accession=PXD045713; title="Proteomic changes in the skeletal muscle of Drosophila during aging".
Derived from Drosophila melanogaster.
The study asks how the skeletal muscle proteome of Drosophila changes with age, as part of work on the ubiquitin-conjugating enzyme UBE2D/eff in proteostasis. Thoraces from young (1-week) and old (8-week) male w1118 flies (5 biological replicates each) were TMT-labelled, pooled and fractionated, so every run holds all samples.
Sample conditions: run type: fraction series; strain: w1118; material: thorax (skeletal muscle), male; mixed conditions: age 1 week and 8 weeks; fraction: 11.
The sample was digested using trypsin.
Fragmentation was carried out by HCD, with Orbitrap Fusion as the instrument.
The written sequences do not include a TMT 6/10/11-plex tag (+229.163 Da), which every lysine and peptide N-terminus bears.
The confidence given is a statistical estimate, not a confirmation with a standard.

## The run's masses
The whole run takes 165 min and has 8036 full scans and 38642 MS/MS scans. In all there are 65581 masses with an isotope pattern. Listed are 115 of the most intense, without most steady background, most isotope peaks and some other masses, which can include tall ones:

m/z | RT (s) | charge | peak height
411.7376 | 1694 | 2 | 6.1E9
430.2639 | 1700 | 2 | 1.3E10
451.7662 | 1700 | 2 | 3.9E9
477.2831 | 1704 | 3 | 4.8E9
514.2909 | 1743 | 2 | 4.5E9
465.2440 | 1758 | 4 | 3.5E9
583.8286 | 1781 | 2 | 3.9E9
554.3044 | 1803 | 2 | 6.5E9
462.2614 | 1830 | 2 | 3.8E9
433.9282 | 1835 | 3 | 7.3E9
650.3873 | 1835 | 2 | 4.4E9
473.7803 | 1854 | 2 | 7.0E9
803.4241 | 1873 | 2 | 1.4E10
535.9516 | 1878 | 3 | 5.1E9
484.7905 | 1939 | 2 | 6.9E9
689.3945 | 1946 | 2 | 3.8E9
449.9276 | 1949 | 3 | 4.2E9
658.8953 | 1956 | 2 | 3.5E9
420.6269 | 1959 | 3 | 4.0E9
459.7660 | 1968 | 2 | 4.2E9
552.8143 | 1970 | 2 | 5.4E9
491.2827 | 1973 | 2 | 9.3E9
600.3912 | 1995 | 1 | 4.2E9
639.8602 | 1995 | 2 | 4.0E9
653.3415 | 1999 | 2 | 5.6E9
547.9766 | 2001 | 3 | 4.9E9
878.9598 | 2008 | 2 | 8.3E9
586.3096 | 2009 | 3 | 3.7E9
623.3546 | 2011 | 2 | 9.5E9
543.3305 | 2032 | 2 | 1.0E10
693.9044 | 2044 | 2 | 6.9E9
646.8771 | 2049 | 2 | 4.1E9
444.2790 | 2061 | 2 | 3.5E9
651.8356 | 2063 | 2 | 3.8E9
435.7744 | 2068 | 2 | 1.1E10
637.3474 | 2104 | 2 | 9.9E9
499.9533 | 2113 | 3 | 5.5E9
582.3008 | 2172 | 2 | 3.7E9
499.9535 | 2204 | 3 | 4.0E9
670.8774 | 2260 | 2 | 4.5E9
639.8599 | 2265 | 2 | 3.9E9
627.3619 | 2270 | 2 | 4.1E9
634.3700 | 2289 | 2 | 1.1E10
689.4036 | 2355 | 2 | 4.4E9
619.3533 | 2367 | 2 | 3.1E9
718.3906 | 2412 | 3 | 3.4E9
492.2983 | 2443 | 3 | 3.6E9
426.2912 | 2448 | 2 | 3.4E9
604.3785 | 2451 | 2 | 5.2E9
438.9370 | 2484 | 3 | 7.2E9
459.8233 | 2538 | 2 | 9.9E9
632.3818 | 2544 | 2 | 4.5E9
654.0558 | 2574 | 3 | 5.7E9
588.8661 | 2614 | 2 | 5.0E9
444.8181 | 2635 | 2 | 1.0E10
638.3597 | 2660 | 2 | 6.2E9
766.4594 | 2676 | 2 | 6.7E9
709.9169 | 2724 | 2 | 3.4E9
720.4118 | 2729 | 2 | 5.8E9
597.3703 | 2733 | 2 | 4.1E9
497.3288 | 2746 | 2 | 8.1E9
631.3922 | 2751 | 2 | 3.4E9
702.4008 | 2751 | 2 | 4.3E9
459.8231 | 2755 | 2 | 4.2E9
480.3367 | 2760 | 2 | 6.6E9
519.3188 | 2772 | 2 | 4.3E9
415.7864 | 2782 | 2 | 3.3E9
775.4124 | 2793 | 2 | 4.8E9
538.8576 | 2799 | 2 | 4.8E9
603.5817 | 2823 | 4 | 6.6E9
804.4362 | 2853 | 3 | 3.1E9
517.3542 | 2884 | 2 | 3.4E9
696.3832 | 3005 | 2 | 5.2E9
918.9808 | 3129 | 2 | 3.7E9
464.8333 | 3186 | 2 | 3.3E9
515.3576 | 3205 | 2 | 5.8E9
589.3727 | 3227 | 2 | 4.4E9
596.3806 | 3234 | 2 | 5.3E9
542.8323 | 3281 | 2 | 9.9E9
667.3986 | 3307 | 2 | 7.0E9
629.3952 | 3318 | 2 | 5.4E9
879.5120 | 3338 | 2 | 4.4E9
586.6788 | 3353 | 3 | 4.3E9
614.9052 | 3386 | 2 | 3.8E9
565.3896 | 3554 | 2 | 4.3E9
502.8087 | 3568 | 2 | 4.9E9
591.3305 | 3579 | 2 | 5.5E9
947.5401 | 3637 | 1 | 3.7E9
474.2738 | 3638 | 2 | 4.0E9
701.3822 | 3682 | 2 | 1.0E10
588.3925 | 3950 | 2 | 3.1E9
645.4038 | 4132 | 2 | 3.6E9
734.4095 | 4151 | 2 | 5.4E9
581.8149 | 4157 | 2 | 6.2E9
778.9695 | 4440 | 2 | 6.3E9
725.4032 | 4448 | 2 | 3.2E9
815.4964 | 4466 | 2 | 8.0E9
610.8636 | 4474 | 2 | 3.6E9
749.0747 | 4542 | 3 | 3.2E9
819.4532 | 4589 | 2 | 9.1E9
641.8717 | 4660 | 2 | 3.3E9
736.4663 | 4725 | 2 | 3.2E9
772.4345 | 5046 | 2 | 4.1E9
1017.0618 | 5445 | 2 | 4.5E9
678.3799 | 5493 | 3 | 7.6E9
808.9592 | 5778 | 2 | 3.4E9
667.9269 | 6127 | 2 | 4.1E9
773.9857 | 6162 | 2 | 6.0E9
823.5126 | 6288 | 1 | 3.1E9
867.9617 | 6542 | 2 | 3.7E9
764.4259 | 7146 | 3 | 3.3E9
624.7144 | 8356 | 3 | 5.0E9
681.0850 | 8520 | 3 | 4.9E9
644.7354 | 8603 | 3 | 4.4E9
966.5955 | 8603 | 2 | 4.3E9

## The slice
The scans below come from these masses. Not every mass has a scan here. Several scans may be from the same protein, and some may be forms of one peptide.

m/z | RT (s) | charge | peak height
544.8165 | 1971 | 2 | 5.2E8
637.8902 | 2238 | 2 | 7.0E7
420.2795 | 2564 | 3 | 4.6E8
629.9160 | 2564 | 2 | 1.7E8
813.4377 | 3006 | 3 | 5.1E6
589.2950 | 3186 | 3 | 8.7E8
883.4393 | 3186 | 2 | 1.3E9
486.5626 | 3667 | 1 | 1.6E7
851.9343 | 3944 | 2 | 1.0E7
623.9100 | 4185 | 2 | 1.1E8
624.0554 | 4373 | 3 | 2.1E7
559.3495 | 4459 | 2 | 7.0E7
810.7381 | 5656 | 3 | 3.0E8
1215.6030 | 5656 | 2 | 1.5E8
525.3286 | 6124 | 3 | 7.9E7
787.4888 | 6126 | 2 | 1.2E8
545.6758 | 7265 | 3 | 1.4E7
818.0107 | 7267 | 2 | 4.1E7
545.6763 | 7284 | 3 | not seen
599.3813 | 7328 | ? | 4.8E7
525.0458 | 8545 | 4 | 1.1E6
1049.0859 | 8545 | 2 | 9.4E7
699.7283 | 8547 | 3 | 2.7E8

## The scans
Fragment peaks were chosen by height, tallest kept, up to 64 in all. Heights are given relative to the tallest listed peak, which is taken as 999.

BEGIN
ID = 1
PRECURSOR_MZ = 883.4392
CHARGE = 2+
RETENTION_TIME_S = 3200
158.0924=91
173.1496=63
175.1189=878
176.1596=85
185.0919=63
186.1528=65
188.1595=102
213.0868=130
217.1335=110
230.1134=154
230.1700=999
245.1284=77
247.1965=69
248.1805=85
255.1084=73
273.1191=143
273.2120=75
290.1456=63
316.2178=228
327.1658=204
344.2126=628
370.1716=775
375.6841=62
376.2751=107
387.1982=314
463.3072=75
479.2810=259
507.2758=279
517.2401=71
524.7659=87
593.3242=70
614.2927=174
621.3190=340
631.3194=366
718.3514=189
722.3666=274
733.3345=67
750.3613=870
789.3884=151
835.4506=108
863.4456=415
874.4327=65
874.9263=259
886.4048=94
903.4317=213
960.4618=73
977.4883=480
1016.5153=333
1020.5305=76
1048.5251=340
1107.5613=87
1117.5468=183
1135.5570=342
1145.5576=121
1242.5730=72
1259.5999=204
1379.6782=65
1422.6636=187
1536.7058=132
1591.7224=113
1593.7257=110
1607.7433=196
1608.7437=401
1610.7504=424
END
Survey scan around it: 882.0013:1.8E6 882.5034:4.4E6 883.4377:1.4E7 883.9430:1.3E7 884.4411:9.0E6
Peak assignments:
ion	m/z
y1-NH3	158.0924
y1	175.1189
SP internal	185.0919
PD internal	213.0868
PF-CO internal	217.1335
whole tag	230.1700
PF internal	245.1284
y2-NH3	273.1191
y2	290.1456
a1	316.2178
b1	344.2126
y3-NH3	370.1716
y3	387.1982
a2	479.2810
b2	507.2758
y4-NH3	517.2401
a3	593.3242
y5-NH3	614.2927
b3	621.3190
y5	631.3194
y6	718.3514
a4	722.3666
b4-NH3	733.3345
b4	750.3613
y7	789.3884
a5	835.4506
b5	863.4456
parent-H2O²⁺	874.4327
parent-NH3²⁺	874.9263
y8-NH3	886.4048
y8	903.4317
b6-NH3	960.4618
b6	977.4883
y9	1016.5153
a7	1020.5305
b7	1048.5251
a8	1107.5613
b8-H2O	1117.5468
b8	1135.5570
y10	1145.5576
y11-NH3	1242.5730
y11	1259.5999
b10	1379.6782
y12	1422.6636
Best hit: NYNELNASPFPDR (confident, 99%)

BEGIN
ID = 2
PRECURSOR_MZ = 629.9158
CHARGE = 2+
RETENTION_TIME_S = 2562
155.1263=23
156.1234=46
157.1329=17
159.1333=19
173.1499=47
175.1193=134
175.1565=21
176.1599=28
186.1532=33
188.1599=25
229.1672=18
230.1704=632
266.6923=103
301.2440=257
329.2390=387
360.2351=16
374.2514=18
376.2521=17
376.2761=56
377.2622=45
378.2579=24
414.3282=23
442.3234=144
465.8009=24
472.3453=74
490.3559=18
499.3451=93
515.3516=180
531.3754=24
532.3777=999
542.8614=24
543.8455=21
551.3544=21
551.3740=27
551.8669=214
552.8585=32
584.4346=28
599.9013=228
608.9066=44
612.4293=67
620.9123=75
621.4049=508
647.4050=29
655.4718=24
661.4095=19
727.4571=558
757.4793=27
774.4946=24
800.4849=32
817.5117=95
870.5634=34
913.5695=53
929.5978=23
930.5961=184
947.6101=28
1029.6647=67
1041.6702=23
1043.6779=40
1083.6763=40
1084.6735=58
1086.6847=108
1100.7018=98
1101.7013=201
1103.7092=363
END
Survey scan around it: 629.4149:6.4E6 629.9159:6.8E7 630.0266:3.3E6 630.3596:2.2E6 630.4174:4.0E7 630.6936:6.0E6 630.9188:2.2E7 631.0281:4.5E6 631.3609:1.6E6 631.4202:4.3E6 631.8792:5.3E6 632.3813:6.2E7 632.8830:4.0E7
Peak assignments:
ion	m/z
y1	175.1193
whole tag	230.1704
a1	301.2440
b1	329.2390
a2	414.3282
b2	442.3234
y6²⁺	465.8009
b3	499.3451
y2-NH3	515.3516
y2	532.3777
b6²⁺	542.8614
a4	584.4346
b4	612.4293
parent-H2O²⁺	620.9123
parent-NH3²⁺	621.4049
y3	647.4050
b5	727.4571
y5-NH3	800.4849
y5	817.5117
y6-NH3	913.5695
y6	930.5961
Best hit: VLGLDKR (confident, 98%)

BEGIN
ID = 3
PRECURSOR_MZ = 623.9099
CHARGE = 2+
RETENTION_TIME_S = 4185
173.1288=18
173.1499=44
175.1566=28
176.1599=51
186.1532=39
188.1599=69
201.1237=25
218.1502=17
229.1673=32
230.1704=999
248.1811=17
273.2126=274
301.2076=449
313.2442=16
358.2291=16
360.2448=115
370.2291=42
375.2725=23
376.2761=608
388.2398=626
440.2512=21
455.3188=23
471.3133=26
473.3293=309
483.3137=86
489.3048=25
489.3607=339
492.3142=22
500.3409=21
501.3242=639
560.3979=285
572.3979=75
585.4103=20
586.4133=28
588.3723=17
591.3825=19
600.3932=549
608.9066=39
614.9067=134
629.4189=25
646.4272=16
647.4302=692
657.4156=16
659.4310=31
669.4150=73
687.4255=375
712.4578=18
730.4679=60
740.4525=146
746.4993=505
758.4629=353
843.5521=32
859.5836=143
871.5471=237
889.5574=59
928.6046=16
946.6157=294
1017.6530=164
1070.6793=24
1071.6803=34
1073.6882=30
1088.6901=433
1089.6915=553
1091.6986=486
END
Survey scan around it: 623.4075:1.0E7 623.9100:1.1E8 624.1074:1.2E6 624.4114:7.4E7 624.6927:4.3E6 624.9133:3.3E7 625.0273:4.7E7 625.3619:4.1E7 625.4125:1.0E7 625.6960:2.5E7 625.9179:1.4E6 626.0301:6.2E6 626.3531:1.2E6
Peak assignments:
ion	m/z
SI-CO internal	173.1288
SI internal	201.1237
whole tag	230.1704
a1	273.2126
b1	301.2076
a2	360.2448
b2-H2O	370.2291
y1	376.2761
b2	388.2398
a3	473.3293
b3-H2O	483.3137
y2	489.3607
b3	501.3242
y3	560.3979
a4	572.3979
b4	600.3932
parent-H2O²⁺	614.9067
y4-H2O	629.4189
y4	647.4302
a5	659.4310
b5-H2O	669.4150
b5	687.4255
a6	730.4679
b6-H2O	740.4525
y5	746.4993
b6	758.4629
a7	843.5521
y6	859.5836
b7	871.5471
y7-H2O	928.6046
y7	946.6157
Best hit: ASIVSALK (confident, 99%)

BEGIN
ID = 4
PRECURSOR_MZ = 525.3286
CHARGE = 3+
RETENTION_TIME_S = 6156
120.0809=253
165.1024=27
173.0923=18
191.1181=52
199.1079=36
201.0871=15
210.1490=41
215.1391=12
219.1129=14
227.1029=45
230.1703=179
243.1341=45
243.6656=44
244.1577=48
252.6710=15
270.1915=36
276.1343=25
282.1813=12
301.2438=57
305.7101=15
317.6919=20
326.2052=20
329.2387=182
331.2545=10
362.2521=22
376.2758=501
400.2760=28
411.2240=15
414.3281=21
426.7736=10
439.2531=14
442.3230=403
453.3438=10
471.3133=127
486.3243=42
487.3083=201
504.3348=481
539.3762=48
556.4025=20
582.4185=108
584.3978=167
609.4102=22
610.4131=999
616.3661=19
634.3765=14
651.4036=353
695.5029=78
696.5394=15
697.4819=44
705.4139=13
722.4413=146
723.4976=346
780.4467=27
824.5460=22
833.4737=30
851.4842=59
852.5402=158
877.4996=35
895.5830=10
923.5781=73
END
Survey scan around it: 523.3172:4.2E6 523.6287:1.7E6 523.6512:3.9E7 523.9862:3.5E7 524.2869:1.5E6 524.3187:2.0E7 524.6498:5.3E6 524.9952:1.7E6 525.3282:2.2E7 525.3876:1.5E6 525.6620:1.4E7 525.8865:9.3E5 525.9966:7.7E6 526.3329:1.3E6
Peak assignments:
ion	m/z
imm. F	120.0809
EA-CO internal	173.0923
AF-CO internal	191.1181
EA internal	201.0871
IE-CO internal	215.1391
AF internal	219.1129
whole tag	230.1703
IE internal	243.1341
y2-NH3²⁺	244.1577
y2²⁺	252.6710
FQ internal	276.1343
LPA internal	282.1813
a1	301.2438
y3-NH3²⁺	317.6919
y3²⁺	326.2052
b1	329.2387
y1	376.2758
PAIE internal	411.2240
a2	414.3281
b2	442.3230
y2-H2O	486.3243
y2-NH3	487.3083
y2	504.3348
b3	539.3762
a4	582.4185
b4	610.4131
y3-NH3	634.3765
y3	651.4036
a5	695.5029
y4-NH3	705.4139
y4	722.4413
b5	723.4976
a6	824.5460
y5-H2O	833.4737
y5	851.4842
b6	852.5402
a7	895.5830
b7	923.5781
Best hit: VLPAIEAFQK (confident, 99%)

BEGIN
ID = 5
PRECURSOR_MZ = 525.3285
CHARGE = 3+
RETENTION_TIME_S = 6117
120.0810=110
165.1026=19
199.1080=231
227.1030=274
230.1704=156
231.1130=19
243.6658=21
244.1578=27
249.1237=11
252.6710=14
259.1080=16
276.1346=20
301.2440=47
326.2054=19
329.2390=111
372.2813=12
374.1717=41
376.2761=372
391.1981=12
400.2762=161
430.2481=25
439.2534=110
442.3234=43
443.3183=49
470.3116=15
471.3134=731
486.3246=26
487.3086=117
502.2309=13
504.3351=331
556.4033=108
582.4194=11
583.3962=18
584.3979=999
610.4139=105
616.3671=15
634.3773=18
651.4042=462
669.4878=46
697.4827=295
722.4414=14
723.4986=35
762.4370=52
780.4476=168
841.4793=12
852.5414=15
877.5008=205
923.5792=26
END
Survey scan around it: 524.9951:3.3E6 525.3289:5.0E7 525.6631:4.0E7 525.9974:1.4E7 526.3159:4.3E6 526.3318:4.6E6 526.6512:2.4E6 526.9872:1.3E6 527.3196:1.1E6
The same precursor as scan 4. The peaks in common include that scan's b6, b7, y1, y2, y2²⁺, y3, y3²⁺ and y4.
Peak assignments:
ion	m/z
imm. F	120.0810
whole tag	230.1704
y2-NH3²⁺	244.1578
y2²⁺	252.6710
a1	301.2440
y3²⁺	326.2054
b1	329.2390
y1	376.2761
b2	442.3234
y2-H2O	486.3246
y2-NH3	487.3086
y2	504.3351
a4	582.4194
b4	610.4139
y3-NH3	634.3773
y3	651.4042
y4	722.4414
b5	723.4986
b6	852.5414
b7	923.5792
Best hit: VLPAIEAFQK (confident, 99%)
Probably co-isolated: VAALIPEFQK [z=3] - b2 400.2762, b3 471.3134, b4 584.3979, b5 697.4827, y4 780.4476, y5 877.5008

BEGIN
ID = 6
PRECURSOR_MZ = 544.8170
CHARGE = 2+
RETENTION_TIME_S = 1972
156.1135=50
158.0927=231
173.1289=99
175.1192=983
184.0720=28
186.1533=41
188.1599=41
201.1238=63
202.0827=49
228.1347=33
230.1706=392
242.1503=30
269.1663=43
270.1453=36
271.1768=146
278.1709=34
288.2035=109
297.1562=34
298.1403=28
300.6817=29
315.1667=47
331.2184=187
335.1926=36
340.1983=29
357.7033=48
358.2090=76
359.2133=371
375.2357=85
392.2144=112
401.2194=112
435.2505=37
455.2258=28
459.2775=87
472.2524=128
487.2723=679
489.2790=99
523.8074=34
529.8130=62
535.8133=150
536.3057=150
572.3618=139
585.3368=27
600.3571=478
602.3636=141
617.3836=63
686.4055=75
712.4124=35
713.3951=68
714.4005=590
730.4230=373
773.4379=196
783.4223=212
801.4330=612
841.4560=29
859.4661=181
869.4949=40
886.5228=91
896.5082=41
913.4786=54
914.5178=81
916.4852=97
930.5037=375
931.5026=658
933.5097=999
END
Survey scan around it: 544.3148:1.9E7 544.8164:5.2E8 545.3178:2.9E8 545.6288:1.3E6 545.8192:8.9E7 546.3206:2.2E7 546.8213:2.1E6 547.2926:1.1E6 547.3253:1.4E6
Peak assignments:
ion	m/z
y1-NH3	158.0927
SL-CO internal	173.1289
y1	175.1192
NS-H2O internal	184.0720
SL internal	201.1238
NS internal	202.0827
IN internal	228.1347
whole tag	230.1706
GAI internal	242.1503
y2-NH3	271.1768
y2	288.2035
INS-H2O internal	297.1562
INS internal	315.1667
a1	331.2184
y3-NH3	358.2090
b1	359.2133
y3	375.2357
a3	459.2775
y4-NH3	472.2524
b3	487.2723
y4	489.2790
parent-H2O²⁺	535.8133
parent-NH3²⁺	536.3057
a4	572.3618
y5-NH3	585.3368
b4	600.3571
y5	602.3636
a5	686.4055
y7-H2O	712.4124
y7-NH3	713.3951
b5	714.4005
y7	730.4230
a6	773.4379
b6-H2O	783.4223
b6	801.4330
a7	886.5228
b7-H2O	896.5082
b7	914.5178
Best hit: EGAINSLR (tentative, 60%)

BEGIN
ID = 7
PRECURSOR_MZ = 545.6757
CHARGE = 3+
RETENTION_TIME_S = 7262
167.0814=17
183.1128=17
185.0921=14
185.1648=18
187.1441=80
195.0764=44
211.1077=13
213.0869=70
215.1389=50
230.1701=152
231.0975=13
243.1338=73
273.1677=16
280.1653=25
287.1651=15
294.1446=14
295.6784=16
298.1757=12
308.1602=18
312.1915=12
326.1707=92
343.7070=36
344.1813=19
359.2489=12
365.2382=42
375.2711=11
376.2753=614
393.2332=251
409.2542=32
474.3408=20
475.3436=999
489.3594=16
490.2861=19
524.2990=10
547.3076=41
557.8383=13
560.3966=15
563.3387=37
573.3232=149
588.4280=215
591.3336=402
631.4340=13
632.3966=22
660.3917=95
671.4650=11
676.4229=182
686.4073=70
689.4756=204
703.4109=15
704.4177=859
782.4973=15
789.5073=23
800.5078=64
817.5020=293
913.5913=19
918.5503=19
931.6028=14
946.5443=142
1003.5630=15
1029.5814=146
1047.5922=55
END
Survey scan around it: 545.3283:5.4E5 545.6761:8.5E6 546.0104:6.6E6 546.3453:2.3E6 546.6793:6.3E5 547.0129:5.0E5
Peak assignments:
ion	m/z
TI-CO internal	187.1441
ET-H2O internal	213.0869
TI internal	215.1389
whole tag	230.1701
ET internal	231.0975
LE internal	243.1338
PTI internal	312.1915
LET-H2O internal	326.1707
LET internal	344.1813
y1-NH3	359.2489
a1	365.2382
y1	376.2753
b1	393.2332
y2	475.3436
b2	490.2861
a3	563.3387
b3-H2O	573.3232
y3	588.4280
b3	591.3336
y4-H2O	671.4650
a4	676.4229
b4-H2O	686.4073
y4	689.4756
b4	704.4177
a5	789.5073
y5-H2O	800.5078
b5	817.5020
y6-H2O	913.5913
a6	918.5503
y6	931.6028
b6	946.5443
b7-H2O	1029.5814
b7	1047.5922
Best hit: YPTILETLVK (confident, 99%)

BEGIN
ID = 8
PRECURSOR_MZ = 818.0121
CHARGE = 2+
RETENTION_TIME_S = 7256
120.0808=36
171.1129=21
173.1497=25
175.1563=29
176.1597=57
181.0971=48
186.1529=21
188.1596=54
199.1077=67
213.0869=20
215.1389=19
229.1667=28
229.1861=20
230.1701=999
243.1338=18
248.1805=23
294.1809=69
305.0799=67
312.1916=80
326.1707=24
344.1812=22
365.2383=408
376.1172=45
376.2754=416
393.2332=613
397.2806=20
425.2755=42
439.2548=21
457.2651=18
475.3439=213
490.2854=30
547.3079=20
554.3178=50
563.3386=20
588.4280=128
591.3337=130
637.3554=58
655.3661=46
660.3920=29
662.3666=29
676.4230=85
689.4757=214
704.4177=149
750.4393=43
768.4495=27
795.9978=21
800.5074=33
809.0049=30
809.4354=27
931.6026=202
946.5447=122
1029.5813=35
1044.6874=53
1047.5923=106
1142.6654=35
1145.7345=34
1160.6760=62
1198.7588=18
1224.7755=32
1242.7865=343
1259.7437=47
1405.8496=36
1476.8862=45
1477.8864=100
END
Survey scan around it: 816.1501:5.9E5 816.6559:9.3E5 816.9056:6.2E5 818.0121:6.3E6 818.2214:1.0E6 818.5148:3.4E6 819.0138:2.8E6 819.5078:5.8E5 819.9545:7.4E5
Same neutral mass as scan 7, in a different charge state and at about the same time. The peaks in common include scan 7's b4, b6, b7, y1, y2, y3, y4 and y6.
Peak assignments:
ion	m/z
PT-CO internal	171.1129
PT-H2O internal	181.0971
PT internal	199.1077
TI internal	215.1389
whole tag	230.1701
LE internal	243.1338
PTI-H2O internal	294.1809
PTI internal	312.1916
LET-H2O internal	326.1707
LET internal	344.1812
a1	365.2383
y1	376.2754
b1	393.2332
PTIL internal	425.2755
TILE internal	457.2651
y2	475.3439
b2	490.2854
PTILE internal	554.3178
a3	563.3386
y3	588.4280
b3	591.3337
PTILET internal	655.3661
a4	676.4230
y4	689.4757
b4	704.4177
y5-H2O	800.5074
parent-H2O²⁺	809.0049
y6	931.6026
b6	946.5447
b7-H2O	1029.5813
y7	1044.6874
b7	1047.5923
b8-H2O	1142.6654
y8	1145.7345
b8	1160.6760
y9-H2O	1224.7755
y9	1242.7865
b9	1259.7437
Best hit: YPTILETLVK (confident, 99%)

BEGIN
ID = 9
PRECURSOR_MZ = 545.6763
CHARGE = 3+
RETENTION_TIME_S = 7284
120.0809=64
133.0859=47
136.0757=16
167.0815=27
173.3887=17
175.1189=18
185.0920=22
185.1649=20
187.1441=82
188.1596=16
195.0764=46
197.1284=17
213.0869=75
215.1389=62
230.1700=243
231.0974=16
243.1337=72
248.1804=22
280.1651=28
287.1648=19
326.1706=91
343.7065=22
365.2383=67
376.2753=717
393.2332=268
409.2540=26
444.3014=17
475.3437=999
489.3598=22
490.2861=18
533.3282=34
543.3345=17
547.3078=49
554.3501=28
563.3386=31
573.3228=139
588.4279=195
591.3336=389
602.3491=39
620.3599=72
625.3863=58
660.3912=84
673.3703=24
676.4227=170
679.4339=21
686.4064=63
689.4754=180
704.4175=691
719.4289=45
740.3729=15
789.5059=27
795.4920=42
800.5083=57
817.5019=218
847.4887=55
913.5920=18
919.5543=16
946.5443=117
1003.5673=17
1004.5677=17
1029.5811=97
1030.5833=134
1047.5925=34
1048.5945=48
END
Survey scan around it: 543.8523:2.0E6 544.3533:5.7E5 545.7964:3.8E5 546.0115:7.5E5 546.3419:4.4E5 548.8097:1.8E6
Same precursor as scan 7 and at about the same time. The peaks in common include scan 7's b4, b5, b6, b7, y1, y2, y3 and y4.
Peak assignments:
ion	m/z
imm. Y	136.0757
TI-CO internal	187.1441
TI-H2O internal	197.1284
ET-H2O internal	213.0869
TI internal	215.1389
whole tag	230.1700
ET internal	231.0974
LE internal	243.1337
a1	365.2383
y1	376.2753
b1	393.2332
y2	475.3437
b2	490.2861
a3	563.3386
b3-H2O	573.3228
y3	588.4279
b3	591.3336
a4	676.4227
b4-H2O	686.4064
y4	689.4754
b4	704.4175
a5	789.5059
y5-H2O	800.5083
b5	817.5019
y6-H2O	913.5920
b6	946.5443
b7-H2O	1029.5811
b7	1047.5925
Best hit: YPTILETLVK (confident, 99%)

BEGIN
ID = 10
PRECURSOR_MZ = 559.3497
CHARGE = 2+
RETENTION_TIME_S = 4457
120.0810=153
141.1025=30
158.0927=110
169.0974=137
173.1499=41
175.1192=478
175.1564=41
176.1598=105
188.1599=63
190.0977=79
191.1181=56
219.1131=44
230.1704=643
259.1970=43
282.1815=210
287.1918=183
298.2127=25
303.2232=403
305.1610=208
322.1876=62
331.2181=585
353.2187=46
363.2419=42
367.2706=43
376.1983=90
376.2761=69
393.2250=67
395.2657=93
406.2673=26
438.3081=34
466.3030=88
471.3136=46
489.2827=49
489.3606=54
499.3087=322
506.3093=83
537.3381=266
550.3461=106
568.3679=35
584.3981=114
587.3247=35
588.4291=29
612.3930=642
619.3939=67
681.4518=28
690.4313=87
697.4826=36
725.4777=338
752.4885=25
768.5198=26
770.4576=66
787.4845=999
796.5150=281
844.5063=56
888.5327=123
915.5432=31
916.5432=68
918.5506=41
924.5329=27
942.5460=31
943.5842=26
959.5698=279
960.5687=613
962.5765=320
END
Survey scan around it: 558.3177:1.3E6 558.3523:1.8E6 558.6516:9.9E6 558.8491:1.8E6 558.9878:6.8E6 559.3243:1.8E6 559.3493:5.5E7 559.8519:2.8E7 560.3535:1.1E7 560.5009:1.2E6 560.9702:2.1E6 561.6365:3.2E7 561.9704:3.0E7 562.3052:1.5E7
Peak assignments:
ion	m/z
imm. F	120.0810
PA-CO internal	141.1025
y1-NH3	158.0927
PA internal	169.0974
y1	175.1192
AF-CO internal	191.1181
AF internal	219.1131
whole tag	230.1704
PAI internal	282.1815
AIL internal	298.2127
a1	303.2232
y2-NH3	305.1610
y2	322.1876
b1	331.2181
y3-NH3	376.1983
y3	393.2250
PAIL internal	395.2657
PAILA internal	466.3030
a3	471.3136
y4-NH3	489.2827
b3	499.3087
y4	506.3093
parent-H2O²⁺	550.3461
a4	584.3981
b4	612.3930
y5	619.3939
y6	690.4313
a5	697.4826
b5	725.4777
a6	768.5198
y7-NH3	770.4576
y7	787.4845
b6	796.5150
b7	943.5842
Best hit: TPAILAFR (confident, 99%)

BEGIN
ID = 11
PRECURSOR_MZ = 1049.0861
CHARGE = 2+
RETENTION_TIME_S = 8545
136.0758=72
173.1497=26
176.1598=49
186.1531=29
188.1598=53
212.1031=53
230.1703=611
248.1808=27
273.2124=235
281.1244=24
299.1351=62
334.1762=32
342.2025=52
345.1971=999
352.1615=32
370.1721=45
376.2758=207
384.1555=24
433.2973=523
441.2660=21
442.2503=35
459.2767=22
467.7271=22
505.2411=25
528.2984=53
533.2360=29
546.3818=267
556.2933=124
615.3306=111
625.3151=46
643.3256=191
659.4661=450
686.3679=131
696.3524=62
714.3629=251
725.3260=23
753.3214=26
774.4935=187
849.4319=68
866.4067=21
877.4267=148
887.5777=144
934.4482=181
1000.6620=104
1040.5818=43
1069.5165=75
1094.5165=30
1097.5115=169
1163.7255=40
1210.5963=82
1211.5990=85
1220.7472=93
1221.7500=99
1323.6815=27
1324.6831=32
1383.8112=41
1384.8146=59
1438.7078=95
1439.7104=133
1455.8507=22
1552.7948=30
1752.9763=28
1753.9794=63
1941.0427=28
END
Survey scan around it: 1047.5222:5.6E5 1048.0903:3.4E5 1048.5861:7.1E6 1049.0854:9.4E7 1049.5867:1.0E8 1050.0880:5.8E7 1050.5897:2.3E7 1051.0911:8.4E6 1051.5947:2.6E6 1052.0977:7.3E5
Peak assignments:
ion	m/z
imm. Y	136.0758
PN internal	212.1031
whole tag	230.1703
PNS-H2O internal	281.1244
PNS internal	299.1351
GYL internal	334.1762
LLD internal	342.2025
b1	345.1971
PNSA internal	370.1721
y1	376.2758
YGY internal	384.1555
y2	433.2973
b2	442.2503
a3	528.2984
PNSAY internal	533.2360
y3	546.3818
b3	556.2933
a4	615.3306
b4-H2O	625.3151
b4	643.3256
y4	659.4661
a5	686.3679
b5-H2O	696.3524
b5	714.3629
y5	774.4935
a6	849.4319
b6	877.4267
y6	887.5777
b7	934.4482
y7	1000.6620
parent-NH3²⁺	1040.5818
a8	1069.5165
b8	1097.5115
y8	1163.7255
b9	1210.5963
b9 isotope	1211.5990
y9	1220.7472
y9 isotope	1221.7500
b10	1323.6815
b10 isotope	1324.6831
y10	1383.8112
y10 isotope	1384.8146
b11	1438.7078
b11 isotope	1439.7104
y14	1752.9763
Best hit: DPNSAYGYLLDLLGK (confident, 99%)

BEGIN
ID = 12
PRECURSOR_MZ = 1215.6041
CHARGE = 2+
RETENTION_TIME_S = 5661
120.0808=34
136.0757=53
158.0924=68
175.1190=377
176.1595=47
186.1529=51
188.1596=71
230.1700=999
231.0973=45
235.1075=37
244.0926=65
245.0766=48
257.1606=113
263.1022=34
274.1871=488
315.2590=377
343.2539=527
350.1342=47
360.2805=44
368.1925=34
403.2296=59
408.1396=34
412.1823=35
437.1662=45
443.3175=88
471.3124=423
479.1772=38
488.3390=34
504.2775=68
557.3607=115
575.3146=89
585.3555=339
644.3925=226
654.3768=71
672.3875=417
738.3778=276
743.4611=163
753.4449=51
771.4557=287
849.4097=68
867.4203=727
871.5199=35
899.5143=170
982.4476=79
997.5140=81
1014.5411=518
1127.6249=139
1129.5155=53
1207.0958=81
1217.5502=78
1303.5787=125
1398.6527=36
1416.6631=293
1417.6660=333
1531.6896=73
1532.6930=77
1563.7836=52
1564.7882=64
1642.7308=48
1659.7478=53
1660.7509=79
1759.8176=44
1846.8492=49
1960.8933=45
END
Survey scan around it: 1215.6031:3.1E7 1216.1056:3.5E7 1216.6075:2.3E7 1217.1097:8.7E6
Peak assignments:
ion	m/z
imm. F	120.0808
imm. Y	136.0757
y1-NH3	158.0924
y1	175.1190
whole tag	230.1700
TE internal	231.0973
SF internal	235.1075
QD internal	244.0926
DE internal	245.0766
y2-NH3	257.1606
FD internal	263.1022
y2	274.1871
a1	315.2590
b1	343.2539
SFD internal	350.1342
y3	403.2296
DEY internal	408.1396
SSFD internal	437.1662
a2	443.3175
b2	471.3124
SFDE internal	479.1772
y4	504.2775
a3	557.3607
y5	575.3146
b3	585.3555
a4	644.3925
b4-H2O	654.3768
b4	672.3875
y6	738.3778
a5	743.4611
b5-H2O	753.4449
b5	771.4557
y7-H2O	849.4097
y7	867.4203
a6	871.5199
b6	899.5143
y8	982.4476
b7-NH3	997.5140
b7	1014.5411
b8	1127.6249
y9	1129.5155
parent-NH3²⁺	1207.0958
y11	1303.5787
y12-H2O	1398.6527
y12	1416.6631
y12 isotope	1417.6660
y13	1531.6896
y13 isotope	1532.6930
b12	1563.7836
b12 isotope	1564.7882
y14-NH3	1642.7308
y14	1659.7478
y14 isotope	1660.7509
Best hit: LQNSVQDLSSFDEYATEVR (confident, 99%)

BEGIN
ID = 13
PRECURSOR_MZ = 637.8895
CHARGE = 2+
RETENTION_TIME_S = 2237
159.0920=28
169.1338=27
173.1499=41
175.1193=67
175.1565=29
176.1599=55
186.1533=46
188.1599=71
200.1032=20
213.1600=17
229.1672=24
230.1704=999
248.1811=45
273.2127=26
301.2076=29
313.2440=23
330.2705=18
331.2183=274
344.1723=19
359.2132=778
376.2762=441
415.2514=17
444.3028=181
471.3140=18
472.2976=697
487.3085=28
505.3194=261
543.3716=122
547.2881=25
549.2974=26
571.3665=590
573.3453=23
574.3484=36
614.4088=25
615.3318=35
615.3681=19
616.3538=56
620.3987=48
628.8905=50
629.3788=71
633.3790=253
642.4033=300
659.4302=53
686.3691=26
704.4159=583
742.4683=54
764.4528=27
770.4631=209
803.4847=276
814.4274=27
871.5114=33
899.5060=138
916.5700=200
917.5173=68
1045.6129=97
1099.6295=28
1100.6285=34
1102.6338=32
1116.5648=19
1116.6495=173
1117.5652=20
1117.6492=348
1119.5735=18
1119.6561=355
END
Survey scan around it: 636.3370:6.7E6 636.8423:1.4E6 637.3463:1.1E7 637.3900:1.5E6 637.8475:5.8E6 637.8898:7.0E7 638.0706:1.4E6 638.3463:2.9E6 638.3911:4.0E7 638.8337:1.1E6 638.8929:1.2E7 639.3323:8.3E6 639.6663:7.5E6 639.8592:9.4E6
Peak assignments:
ion	m/z
AQ internal	200.1032
LV internal	213.1600
whole tag	230.1704
a1	331.2183
b1	359.2132
y1	376.2762
a2	444.3028
b2	472.2976
y2-H2O	487.3085
y2	505.3194
a3	543.3716
b3	571.3665
a4	614.4088
y3-H2O	615.3681
y3-NH3	616.3538
parent-H2O²⁺	628.8905
parent-NH3²⁺	629.3788
y3	633.3790
b4	642.4033
y4	704.4159
a5	742.4683
b5	770.4631
y5	803.4847
a6	871.5114
b6	899.5060
y6	916.5700
Best hit: ELVAQEK (confident, 99%)

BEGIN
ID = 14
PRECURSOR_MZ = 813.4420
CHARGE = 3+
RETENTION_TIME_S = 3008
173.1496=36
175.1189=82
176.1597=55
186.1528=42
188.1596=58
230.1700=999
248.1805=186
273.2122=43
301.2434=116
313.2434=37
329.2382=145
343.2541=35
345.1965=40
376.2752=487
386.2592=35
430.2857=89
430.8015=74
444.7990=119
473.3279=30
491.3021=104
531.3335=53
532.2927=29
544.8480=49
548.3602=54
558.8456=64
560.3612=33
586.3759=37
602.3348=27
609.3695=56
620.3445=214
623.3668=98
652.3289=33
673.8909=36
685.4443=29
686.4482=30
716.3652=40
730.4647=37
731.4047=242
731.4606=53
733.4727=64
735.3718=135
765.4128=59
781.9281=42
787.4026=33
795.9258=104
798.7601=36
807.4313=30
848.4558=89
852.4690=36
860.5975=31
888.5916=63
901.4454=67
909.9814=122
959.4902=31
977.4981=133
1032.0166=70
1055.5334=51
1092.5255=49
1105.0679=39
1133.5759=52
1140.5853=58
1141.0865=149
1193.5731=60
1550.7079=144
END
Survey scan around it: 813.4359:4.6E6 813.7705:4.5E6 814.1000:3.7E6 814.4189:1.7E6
Peak assignments:
ion	m/z
whole tag	230.1700
a1	301.2434
b1	329.2382
y1	376.2752
b2	430.2857
b4²⁺	444.7990
y2	491.3021
b3	531.3335
b6²⁺	558.8456
TTK internal	560.3612
y3-H2O	602.3348
y3	620.3445
b7²⁺	623.3668
b8²⁺	673.8909
b9²⁺	731.4047
y4	735.3718
b10²⁺	795.9258
parent-H2O³⁺	807.4313
y5	848.4558
b11²⁺	852.4690
a4	860.5975
b4	888.5916
b12²⁺	909.9814
y6-H2O	959.4902
y6	977.4981
b14²⁺	1032.0166
y14²⁺	1055.5334
y7	1092.5255
y8	1193.5731
y11	1550.7079
Best hit: VTTKPMETDELDEDK (fairly confident, 90%)

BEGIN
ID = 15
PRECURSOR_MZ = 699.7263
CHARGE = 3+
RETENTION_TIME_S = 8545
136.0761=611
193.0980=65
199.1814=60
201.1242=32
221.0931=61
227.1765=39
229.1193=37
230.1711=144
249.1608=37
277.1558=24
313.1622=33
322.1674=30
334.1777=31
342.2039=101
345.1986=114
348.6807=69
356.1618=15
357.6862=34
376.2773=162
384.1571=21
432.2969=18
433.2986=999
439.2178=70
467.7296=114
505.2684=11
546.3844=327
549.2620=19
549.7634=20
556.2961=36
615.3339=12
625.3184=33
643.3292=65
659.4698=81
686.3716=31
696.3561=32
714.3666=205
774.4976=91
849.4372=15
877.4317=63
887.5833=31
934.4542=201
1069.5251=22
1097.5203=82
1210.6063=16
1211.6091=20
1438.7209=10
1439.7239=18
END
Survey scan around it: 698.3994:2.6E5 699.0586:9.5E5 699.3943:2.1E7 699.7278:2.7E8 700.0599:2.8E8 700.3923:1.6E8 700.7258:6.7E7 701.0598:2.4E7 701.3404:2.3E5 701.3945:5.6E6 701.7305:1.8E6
Same neutral mass as scan 11, at another charge and at about the same time. Recurring here: scan 11's b9, b11, y1, y2, y3, y4, y5 and y6.
Peak assignments:
ion	m/z
imm. Y	136.0761
YG-CO internal	193.0980
LL-CO internal	199.1814
LD-CO internal	201.1242
YG internal	221.0931
LL internal	227.1765
LD internal	229.1193
whole tag	230.1711
YL-CO internal	249.1608
YL internal	277.1558
GYL internal	334.1777
LLD internal	342.2039
b1	345.1986
y1	376.2773
YGY internal	384.1571
y2	433.2986
YLLD internal	505.2684
y3	546.3844
b3	556.2961
a4	615.3339
b4-H2O	625.3184
b4	643.3292
y4	659.4698
a5	686.3716
b5-H2O	696.3561
b5	714.3666
y5	774.4976
a6	849.4372
b6	877.4317
y6	887.5833
b7	934.4542
a8	1069.5251
b8	1097.5203
b9	1210.6063
b9 isotope	1211.6091
b11	1438.7209
Best hit: DPNSAYGYLLDLLGK (confident, 99%)

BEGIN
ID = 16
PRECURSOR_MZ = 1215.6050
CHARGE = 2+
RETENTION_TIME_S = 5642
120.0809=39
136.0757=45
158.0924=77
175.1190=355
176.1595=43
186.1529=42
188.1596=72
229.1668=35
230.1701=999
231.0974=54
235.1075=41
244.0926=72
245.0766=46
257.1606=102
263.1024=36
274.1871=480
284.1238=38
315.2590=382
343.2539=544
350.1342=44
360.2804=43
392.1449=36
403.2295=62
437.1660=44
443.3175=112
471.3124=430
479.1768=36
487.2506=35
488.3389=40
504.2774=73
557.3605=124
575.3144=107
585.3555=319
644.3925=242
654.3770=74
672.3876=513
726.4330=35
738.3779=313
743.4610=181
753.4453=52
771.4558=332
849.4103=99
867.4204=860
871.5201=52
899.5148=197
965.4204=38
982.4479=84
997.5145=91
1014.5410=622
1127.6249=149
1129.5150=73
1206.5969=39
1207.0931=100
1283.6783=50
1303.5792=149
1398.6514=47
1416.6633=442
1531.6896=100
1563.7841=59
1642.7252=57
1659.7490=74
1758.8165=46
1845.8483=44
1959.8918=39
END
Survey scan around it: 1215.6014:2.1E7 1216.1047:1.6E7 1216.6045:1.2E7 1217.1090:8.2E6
The same precursor as scan 12 and at about the same time. Shared peaks include that scan's y6, y7, y8, y9, y11, y12, y13 and y14.
Peak assignments:
ion	m/z
imm. F	120.0809
imm. Y	136.0757
y1-NH3	158.0924
y1	175.1190
whole tag	230.1701
TE internal	231.0974
SF internal	235.1075
QD internal	244.0926
DE internal	245.0766
y2-NH3	257.1606
FD internal	263.1024
y2	274.1871
a1	315.2590
b1	343.2539
SFD internal	350.1342
FDE internal	392.1449
y3	403.2295
SSFD internal	437.1660
a2	443.3175
b2	471.3124
SFDE internal	479.1768
y4-NH3	487.2506
y4	504.2774
a3	557.3605
y5	575.3144
b3	585.3555
a4	644.3925
b4-H2O	654.3770
b4	672.3876
y6	738.3779
a5	743.4610
b5-H2O	753.4453
b5	771.4558
y7-H2O	849.4103
y7	867.4204
a6	871.5201
b6	899.5148
y8-NH3	965.4204
y8	982.4479
b7-NH3	997.5145
b7	1014.5410
b8	1127.6249
y9	1129.5150
parent-H2O²⁺	1206.5969
parent-NH3²⁺	1207.0931
b10-H2O	1283.6783
y11	1303.5792
y12-H2O	1398.6514
y12	1416.6633
y13	1531.6896
b12	1563.7841
y14-NH3	1642.7252
y14	1659.7490
y15	1758.8165
y16	1845.8483
y17	1959.8918
Best hit: LQNSVQDLSSFDEYATEVR (confident, 99%)

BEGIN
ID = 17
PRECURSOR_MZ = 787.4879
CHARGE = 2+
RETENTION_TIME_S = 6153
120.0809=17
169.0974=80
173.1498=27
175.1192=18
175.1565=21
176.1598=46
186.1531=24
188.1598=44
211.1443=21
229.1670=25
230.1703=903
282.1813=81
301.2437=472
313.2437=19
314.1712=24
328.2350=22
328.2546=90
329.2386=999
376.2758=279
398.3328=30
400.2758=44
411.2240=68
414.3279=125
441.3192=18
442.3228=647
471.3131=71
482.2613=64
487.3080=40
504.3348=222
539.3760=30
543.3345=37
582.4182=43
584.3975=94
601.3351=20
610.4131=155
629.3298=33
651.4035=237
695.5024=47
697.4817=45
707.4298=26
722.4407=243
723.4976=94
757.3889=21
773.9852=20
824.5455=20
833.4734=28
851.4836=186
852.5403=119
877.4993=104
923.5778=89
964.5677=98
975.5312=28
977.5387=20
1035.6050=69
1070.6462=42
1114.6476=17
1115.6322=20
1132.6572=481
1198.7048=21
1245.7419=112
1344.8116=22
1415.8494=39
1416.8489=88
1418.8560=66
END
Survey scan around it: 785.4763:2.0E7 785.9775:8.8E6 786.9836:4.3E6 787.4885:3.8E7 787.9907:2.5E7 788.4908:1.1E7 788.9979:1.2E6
The same neutral mass as scan 5, at another charge. Shared peaks include that scan's b4, b5, b6, b7, y1, y2, y3 and y4.
Peak assignments:
ion	m/z
imm. F	120.0809
PA internal	169.0974
LP internal	211.1443
whole tag	230.1703
LPA internal	282.1813
a1	301.2437
AIE internal	314.1712
b1	329.2386
y1	376.2758
PAIE internal	411.2240
a2	414.3279
b2	442.3228
PAIEA internal	482.2613
y2-NH3	487.3080
y2	504.3348
b3	539.3760
a4	582.4182
b4	610.4131
PAIEAF internal	629.3298
y3	651.4035
a5	695.5024
y4	722.4407
b5	723.4976
a6	824.5455
y5-H2O	833.4734
y5	851.4836
b6	852.5403
b7	923.5778
y6	964.5677
y7	1035.6050
b8	1070.6462
y8-H2O	1114.6476
y8-NH3	1115.6322
y8	1132.6572
b9	1198.7048
y9	1245.7419
Best hit: VLPAIEAFQK (confident, 99%)

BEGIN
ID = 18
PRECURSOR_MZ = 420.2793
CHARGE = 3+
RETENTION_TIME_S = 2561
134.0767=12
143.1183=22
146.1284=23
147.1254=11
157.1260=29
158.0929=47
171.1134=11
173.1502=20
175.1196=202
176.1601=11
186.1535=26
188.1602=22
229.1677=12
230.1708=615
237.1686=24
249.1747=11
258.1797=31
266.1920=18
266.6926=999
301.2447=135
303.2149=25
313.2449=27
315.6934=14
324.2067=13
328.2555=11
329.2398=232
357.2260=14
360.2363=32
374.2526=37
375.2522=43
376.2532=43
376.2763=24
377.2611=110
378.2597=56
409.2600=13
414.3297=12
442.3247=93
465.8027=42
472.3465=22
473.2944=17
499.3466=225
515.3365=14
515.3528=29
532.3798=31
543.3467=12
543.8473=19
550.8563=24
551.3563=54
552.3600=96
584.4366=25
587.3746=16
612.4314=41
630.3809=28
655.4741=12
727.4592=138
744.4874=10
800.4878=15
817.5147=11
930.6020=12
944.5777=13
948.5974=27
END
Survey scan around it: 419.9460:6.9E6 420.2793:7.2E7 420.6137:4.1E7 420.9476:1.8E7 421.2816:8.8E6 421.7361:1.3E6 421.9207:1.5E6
Same neutral mass as scan 2, at another charge and at about the same time. Shared peaks include scan 2's b3, b4, b5, y1, y2, y5, y6 and y6²⁺.
Peak assignments:
ion	m/z
LG-CO internal	143.1183
y1-NH3	158.0929
LG internal	171.1134
y1	175.1196
whole tag	230.1708
y2-NH3²⁺	258.1797
y2²⁺	266.6926
a1	301.2447
y3-NH3²⁺	315.6934
y3²⁺	324.2067
b1	329.2398
y5²⁺	409.2600
a2	414.3297
b2	442.3247
y6²⁺	465.8027
DK internal	473.2944
b3	499.3466
y2-NH3	515.3528
y2	532.3798
a4	584.4366
b4	612.4314
y3-NH3	630.3809
b5	727.4592
y5-NH3	800.4878
y5	817.5147
y6	930.6020
Best hit: VLGLDKR (confident, 99%)

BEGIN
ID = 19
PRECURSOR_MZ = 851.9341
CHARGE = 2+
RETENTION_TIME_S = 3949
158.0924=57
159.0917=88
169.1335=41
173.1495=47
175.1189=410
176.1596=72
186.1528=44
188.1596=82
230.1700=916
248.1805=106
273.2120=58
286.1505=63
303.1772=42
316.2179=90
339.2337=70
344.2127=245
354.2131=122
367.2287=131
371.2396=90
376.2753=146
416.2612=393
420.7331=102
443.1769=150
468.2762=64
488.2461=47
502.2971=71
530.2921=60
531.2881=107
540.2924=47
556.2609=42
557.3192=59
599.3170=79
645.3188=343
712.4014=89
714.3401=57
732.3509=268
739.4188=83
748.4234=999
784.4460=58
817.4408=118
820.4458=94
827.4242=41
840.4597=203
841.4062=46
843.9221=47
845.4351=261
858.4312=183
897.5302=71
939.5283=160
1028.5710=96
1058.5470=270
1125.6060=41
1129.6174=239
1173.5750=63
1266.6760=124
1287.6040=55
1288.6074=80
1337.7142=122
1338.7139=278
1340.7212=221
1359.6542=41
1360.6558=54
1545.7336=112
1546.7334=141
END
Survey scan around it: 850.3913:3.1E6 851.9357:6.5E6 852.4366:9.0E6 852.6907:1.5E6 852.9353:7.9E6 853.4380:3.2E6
Peak assignments:
ion	m/z
y1-NH3	158.0924
imm. W	159.0917
y1	175.1189
whole tag	230.1700
y2-NH3	286.1505
y2	303.1772
a1	316.2179
b1	344.2127
y3	416.2612
PTED internal	443.1769
a2	502.2971
b2	530.2921
y4	531.2881
PTEDL internal	556.2609
b3	645.3188
b4-H2O	714.3401
b4	732.3509
a5	817.4408
b5-H2O	827.4242
y7-NH3	841.4062
b5	845.4351
y7	858.4312
y9	1058.5470
y10	1173.5750
b9	1287.6040
b9 isotope	1288.6074
y11	1359.6542
y11 isotope	1360.6558
Best hit: NWDSLPTEDLQR (confident, 99%)

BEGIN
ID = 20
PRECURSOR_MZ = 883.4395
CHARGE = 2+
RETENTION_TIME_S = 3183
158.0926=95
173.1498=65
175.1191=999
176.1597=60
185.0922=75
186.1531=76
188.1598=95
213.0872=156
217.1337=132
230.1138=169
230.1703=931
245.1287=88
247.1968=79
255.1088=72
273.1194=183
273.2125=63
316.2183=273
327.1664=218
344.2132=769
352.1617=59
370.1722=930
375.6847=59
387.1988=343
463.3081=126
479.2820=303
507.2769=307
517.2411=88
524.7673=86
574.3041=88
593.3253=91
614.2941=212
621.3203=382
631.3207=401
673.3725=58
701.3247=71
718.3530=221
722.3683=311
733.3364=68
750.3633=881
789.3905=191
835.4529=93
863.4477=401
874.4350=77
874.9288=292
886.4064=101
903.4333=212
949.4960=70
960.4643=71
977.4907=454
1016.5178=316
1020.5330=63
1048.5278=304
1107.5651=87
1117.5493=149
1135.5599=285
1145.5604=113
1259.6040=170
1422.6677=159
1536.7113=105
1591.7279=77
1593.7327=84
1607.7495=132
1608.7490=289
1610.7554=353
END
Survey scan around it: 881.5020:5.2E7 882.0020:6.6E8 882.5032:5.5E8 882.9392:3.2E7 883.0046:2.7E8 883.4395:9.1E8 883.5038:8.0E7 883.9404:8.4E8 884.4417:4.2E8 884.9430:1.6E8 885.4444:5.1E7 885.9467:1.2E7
The same precursor as scan 1 and at about the same time. Recurring here: scan 1's y5, y6, y7, y8, y9, y10, y11 and y12.
Peak assignments:
ion	m/z
y1-NH3	158.0926
y1	175.1191
SP internal	185.0922
PD internal	213.0872
PF-CO internal	217.1337
whole tag	230.1703
PF internal	245.1287
y2-NH3	273.1194
a1	316.2183
b1	344.2132
y3-NH3	370.1722
y3	387.1988
a2	479.2820
b2	507.2769
y4-NH3	517.2411
a3	593.3253
y5-NH3	614.2941
b3	621.3203
y5	631.3207
y6-NH3	701.3247
y6	718.3530
a4	722.3683
b4-NH3	733.3364
b4	750.3633
y7	789.3905
a5	835.4529
b5	863.4477
parent-H2O²⁺	874.4350
parent-NH3²⁺	874.9288
y8-NH3	886.4064
y8	903.4333
a6	949.4960
b6-NH3	960.4643
b6	977.4907
y9	1016.5178
a7	1020.5330
b7	1048.5278
a8	1107.5651
b8-H2O	1117.5493
b8	1135.5599
y10	1145.5604
y11	1259.6040
y12	1422.6677
Best hit: NYNELNASPFPDR (confident, 99%)

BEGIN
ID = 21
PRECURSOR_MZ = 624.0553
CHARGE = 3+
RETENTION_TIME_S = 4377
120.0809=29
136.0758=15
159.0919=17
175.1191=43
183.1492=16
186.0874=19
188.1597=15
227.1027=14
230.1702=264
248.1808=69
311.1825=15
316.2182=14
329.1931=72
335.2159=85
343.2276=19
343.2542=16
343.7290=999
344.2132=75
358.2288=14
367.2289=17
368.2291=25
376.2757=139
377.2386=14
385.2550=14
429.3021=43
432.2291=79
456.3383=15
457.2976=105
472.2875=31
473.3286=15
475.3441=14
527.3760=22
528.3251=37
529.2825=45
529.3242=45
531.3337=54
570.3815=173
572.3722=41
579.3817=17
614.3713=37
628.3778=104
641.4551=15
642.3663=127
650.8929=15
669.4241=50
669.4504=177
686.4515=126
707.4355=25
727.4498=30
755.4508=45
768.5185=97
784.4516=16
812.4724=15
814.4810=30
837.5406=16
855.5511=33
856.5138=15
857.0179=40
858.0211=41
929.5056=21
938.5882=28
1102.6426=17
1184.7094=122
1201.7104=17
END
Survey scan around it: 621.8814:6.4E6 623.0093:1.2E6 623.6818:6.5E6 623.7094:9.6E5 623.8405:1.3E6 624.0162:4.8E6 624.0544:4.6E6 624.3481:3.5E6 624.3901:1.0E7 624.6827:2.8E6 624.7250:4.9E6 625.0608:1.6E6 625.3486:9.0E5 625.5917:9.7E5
Peak assignments:
ion	m/z
whole tag	230.1702
PGR internal	311.1825
a1	316.2182
y4-NH3²⁺	335.2159
y4²⁺	343.7290
b1	344.2132
y1	376.2757
a2	429.3021
b2	457.2976
b3	570.3815
y3-NH3	572.3722
a4	641.4551
y10²⁺	650.8929
y4-NH3	669.4241
b4	669.4504
y4	686.4515
y11²⁺	707.4355
b5	768.5185
y5-NH3	784.4516
b6-H2O	837.5406
b6	855.5511
b7-H2O	938.5882
y8	1102.6426
b9	1184.7094
y9	1201.7104
Best hit: NILVVSTIDPGRK (confident, 99%)

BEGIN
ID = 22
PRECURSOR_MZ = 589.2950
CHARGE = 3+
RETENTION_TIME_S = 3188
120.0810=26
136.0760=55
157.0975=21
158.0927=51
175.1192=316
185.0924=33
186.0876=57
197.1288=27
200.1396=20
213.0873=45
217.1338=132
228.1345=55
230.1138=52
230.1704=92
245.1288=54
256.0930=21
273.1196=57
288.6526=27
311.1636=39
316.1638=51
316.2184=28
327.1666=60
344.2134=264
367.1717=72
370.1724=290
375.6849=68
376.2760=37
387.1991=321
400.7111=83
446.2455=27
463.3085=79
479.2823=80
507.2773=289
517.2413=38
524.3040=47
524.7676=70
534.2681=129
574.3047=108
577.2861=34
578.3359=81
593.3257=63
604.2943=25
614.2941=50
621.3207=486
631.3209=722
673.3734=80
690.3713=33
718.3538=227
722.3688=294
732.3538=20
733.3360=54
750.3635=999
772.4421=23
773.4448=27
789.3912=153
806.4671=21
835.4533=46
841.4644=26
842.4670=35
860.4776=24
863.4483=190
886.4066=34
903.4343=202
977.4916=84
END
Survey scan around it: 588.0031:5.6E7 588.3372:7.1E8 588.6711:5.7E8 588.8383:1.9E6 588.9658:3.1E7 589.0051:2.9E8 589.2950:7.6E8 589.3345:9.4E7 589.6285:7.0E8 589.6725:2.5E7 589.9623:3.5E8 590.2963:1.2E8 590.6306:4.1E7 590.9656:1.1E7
Same neutral mass as scan 1, at another charge and at about the same time. The peaks in common include that scan's b5, b6, y1, y3, y5, y6, y7 and y8.
Peak assignments:
ion	m/z
imm. F	120.0810
imm. Y	136.0760
SP-CO internal	157.0975
y1-NH3	158.0927
y1	175.1192
SP internal	185.0924
NA internal	186.0876
LN-CO internal	200.1396
PD internal	213.0873
PF-CO internal	217.1338
LN internal	228.1345
whole tag	230.1704
PF internal	245.1288
y2-NH3	273.1196
y5²⁺	316.1638
a1	316.2184
b1	344.2134
y3-NH3	370.1724
y3	387.1991
a2	479.2823
b2	507.2773
y4-NH3	517.2413
y4	534.2681
a3	593.3257
b3-NH3	604.2943
y5-NH3	614.2941
b3	621.3207
y5	631.3209
y6	718.3538
a4	722.3688
b4-H2O	732.3538
b4-NH3	733.3360
b4	750.3635
y7	789.3912
a5	835.4533
b5	863.4483
y8-NH3	886.4066
y8	903.4343
b6	977.4916
Best hit: NYNELNASPFPDR (confident, 99%)
Probably co-isolated: SEQVVSVNIDSK [z=3] - y1 376.2760, b2 446.2455, y2 463.3085, b3 574.3047, y3 578.3359, b4 673.3734, b5 772.4421

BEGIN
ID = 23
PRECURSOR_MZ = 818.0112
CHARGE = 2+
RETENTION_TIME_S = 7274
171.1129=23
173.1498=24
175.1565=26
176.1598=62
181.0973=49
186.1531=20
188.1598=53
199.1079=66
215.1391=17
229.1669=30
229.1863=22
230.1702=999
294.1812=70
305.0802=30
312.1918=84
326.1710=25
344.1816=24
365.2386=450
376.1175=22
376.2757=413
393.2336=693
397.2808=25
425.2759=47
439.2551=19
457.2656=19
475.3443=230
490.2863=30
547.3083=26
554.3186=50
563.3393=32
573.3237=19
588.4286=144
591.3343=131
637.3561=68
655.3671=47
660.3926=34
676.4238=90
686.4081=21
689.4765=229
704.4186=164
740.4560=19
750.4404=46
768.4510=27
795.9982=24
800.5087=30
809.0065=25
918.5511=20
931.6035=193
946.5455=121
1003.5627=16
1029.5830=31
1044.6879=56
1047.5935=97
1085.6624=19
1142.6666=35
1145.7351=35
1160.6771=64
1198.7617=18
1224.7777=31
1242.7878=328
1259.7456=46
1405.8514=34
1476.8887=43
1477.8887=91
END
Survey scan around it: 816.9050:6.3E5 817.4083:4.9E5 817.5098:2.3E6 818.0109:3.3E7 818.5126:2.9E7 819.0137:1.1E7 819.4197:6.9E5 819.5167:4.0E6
Same neutral mass as scan 9, in a different charge state and at about the same time. Shared peaks include that scan's b3, b4, b6, b7, y1, y2, y3 and y4.
Peak assignments:
ion	m/z
PT-CO internal	171.1129
PT-H2O internal	181.0973
PT internal	199.1079
TI internal	215.1391
whole tag	230.1702
PTI-H2O internal	294.1812
PTI internal	312.1918
LET-H2O internal	326.1710
LET internal	344.1816
a1	365.2386
y1	376.2757
b1	393.2336
PTIL internal	425.2759
TILE internal	457.2656
y2	475.3443
b2	490.2863
PTILE internal	554.3186
a3	563.3393
b3-H2O	573.3237
y3	588.4286
b3	591.3343
PTILET internal	655.3671
a4	676.4238
b4-H2O	686.4081
y4	689.4765
b4	704.4186
y5-H2O	800.5087
parent-H2O²⁺	809.0065
a6	918.5511
y6	931.6035
b6	946.5455
b7-H2O	1029.5830
y7	1044.6879
b7	1047.5935
b8-H2O	1142.6666
y8	1145.7351
b8	1160.6771
y9-H2O	1224.7777
y9	1242.7878
b9	1259.7456
Best hit: YPTILETLVK (confident, 99%)

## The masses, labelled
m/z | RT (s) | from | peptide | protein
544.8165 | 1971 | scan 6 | EGAINSLR (uncertain) | -
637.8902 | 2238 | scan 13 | ELVAQEK | PPP4R2r
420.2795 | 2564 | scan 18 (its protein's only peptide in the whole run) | VLGLDKR | ND-MNLL (rests on one peptide)
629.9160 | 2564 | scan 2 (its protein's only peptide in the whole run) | VLGLDKR | ND-MNLL (rests on one peptide)
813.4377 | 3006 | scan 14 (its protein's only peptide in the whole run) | VTTKPMETDELDEDK | dor (rests on one peptide)
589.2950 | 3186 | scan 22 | NYNELNASPFPDR | Zasp52
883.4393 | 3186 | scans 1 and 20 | NYNELNASPFPDR | Zasp52
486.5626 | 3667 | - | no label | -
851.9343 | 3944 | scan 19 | NWDSLPTEDLQR | CG32281
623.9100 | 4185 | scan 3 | ASIVSALK | Zasp52
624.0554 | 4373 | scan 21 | NILVVSTIDPGRK | PPP4R2r
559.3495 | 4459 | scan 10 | TPAILAFR | Grp170
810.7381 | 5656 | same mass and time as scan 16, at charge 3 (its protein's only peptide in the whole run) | LQNSVQDLSSFDEYATEVR | VhaSFD (rests on one peptide)
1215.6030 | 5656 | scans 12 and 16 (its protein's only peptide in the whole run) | LQNSVQDLSSFDEYATEVR | VhaSFD (rests on one peptide)
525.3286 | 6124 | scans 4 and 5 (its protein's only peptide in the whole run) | VLPAIEAFQK | LD10016p (Q9W3C3) (rests on one peptide)
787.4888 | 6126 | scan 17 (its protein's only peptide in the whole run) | VLPAIEAFQK | LD10016p (Q9W3C3) (rests on one peptide)
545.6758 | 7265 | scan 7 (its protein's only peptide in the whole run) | YPTILETLVK | DPCoAC (rests on one peptide)
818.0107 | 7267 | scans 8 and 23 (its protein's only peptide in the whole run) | YPTILETLVK | DPCoAC (rests on one peptide)
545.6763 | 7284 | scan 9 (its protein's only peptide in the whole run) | YPTILETLVK | DPCoAC (rests on one peptide)
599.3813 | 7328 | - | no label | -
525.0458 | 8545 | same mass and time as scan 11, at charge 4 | DPNSAYGYLLDLLGK | Grp170
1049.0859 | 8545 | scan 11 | DPNSAYGYLLDLLGK | Grp170
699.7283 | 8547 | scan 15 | DPNSAYGYLLDLLGK | Grp170

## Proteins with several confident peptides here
- Scans 1, 3, 20 and 22: 2 peptides of PDZ and LIM domain protein Zasp (Zasp52, A1ZA47). These scans cover residues 1133-1140 and 1546-1558 of its 2194 residues.
- Scans 10, 11 and 15: 2 peptides of Hypoxia up-regulated protein 1 (Grp170, O46067). These scans cover residues 55-62 and 79-93 of its 923 residues.
- Scans 13 and 21: 2 peptides of Serine/threonine-protein phosphatase 4 regulatory subunit 2 (PPP4R2r, Q9W2U4). These scans cover residues 133-145 and 315-321 of its 609 residues.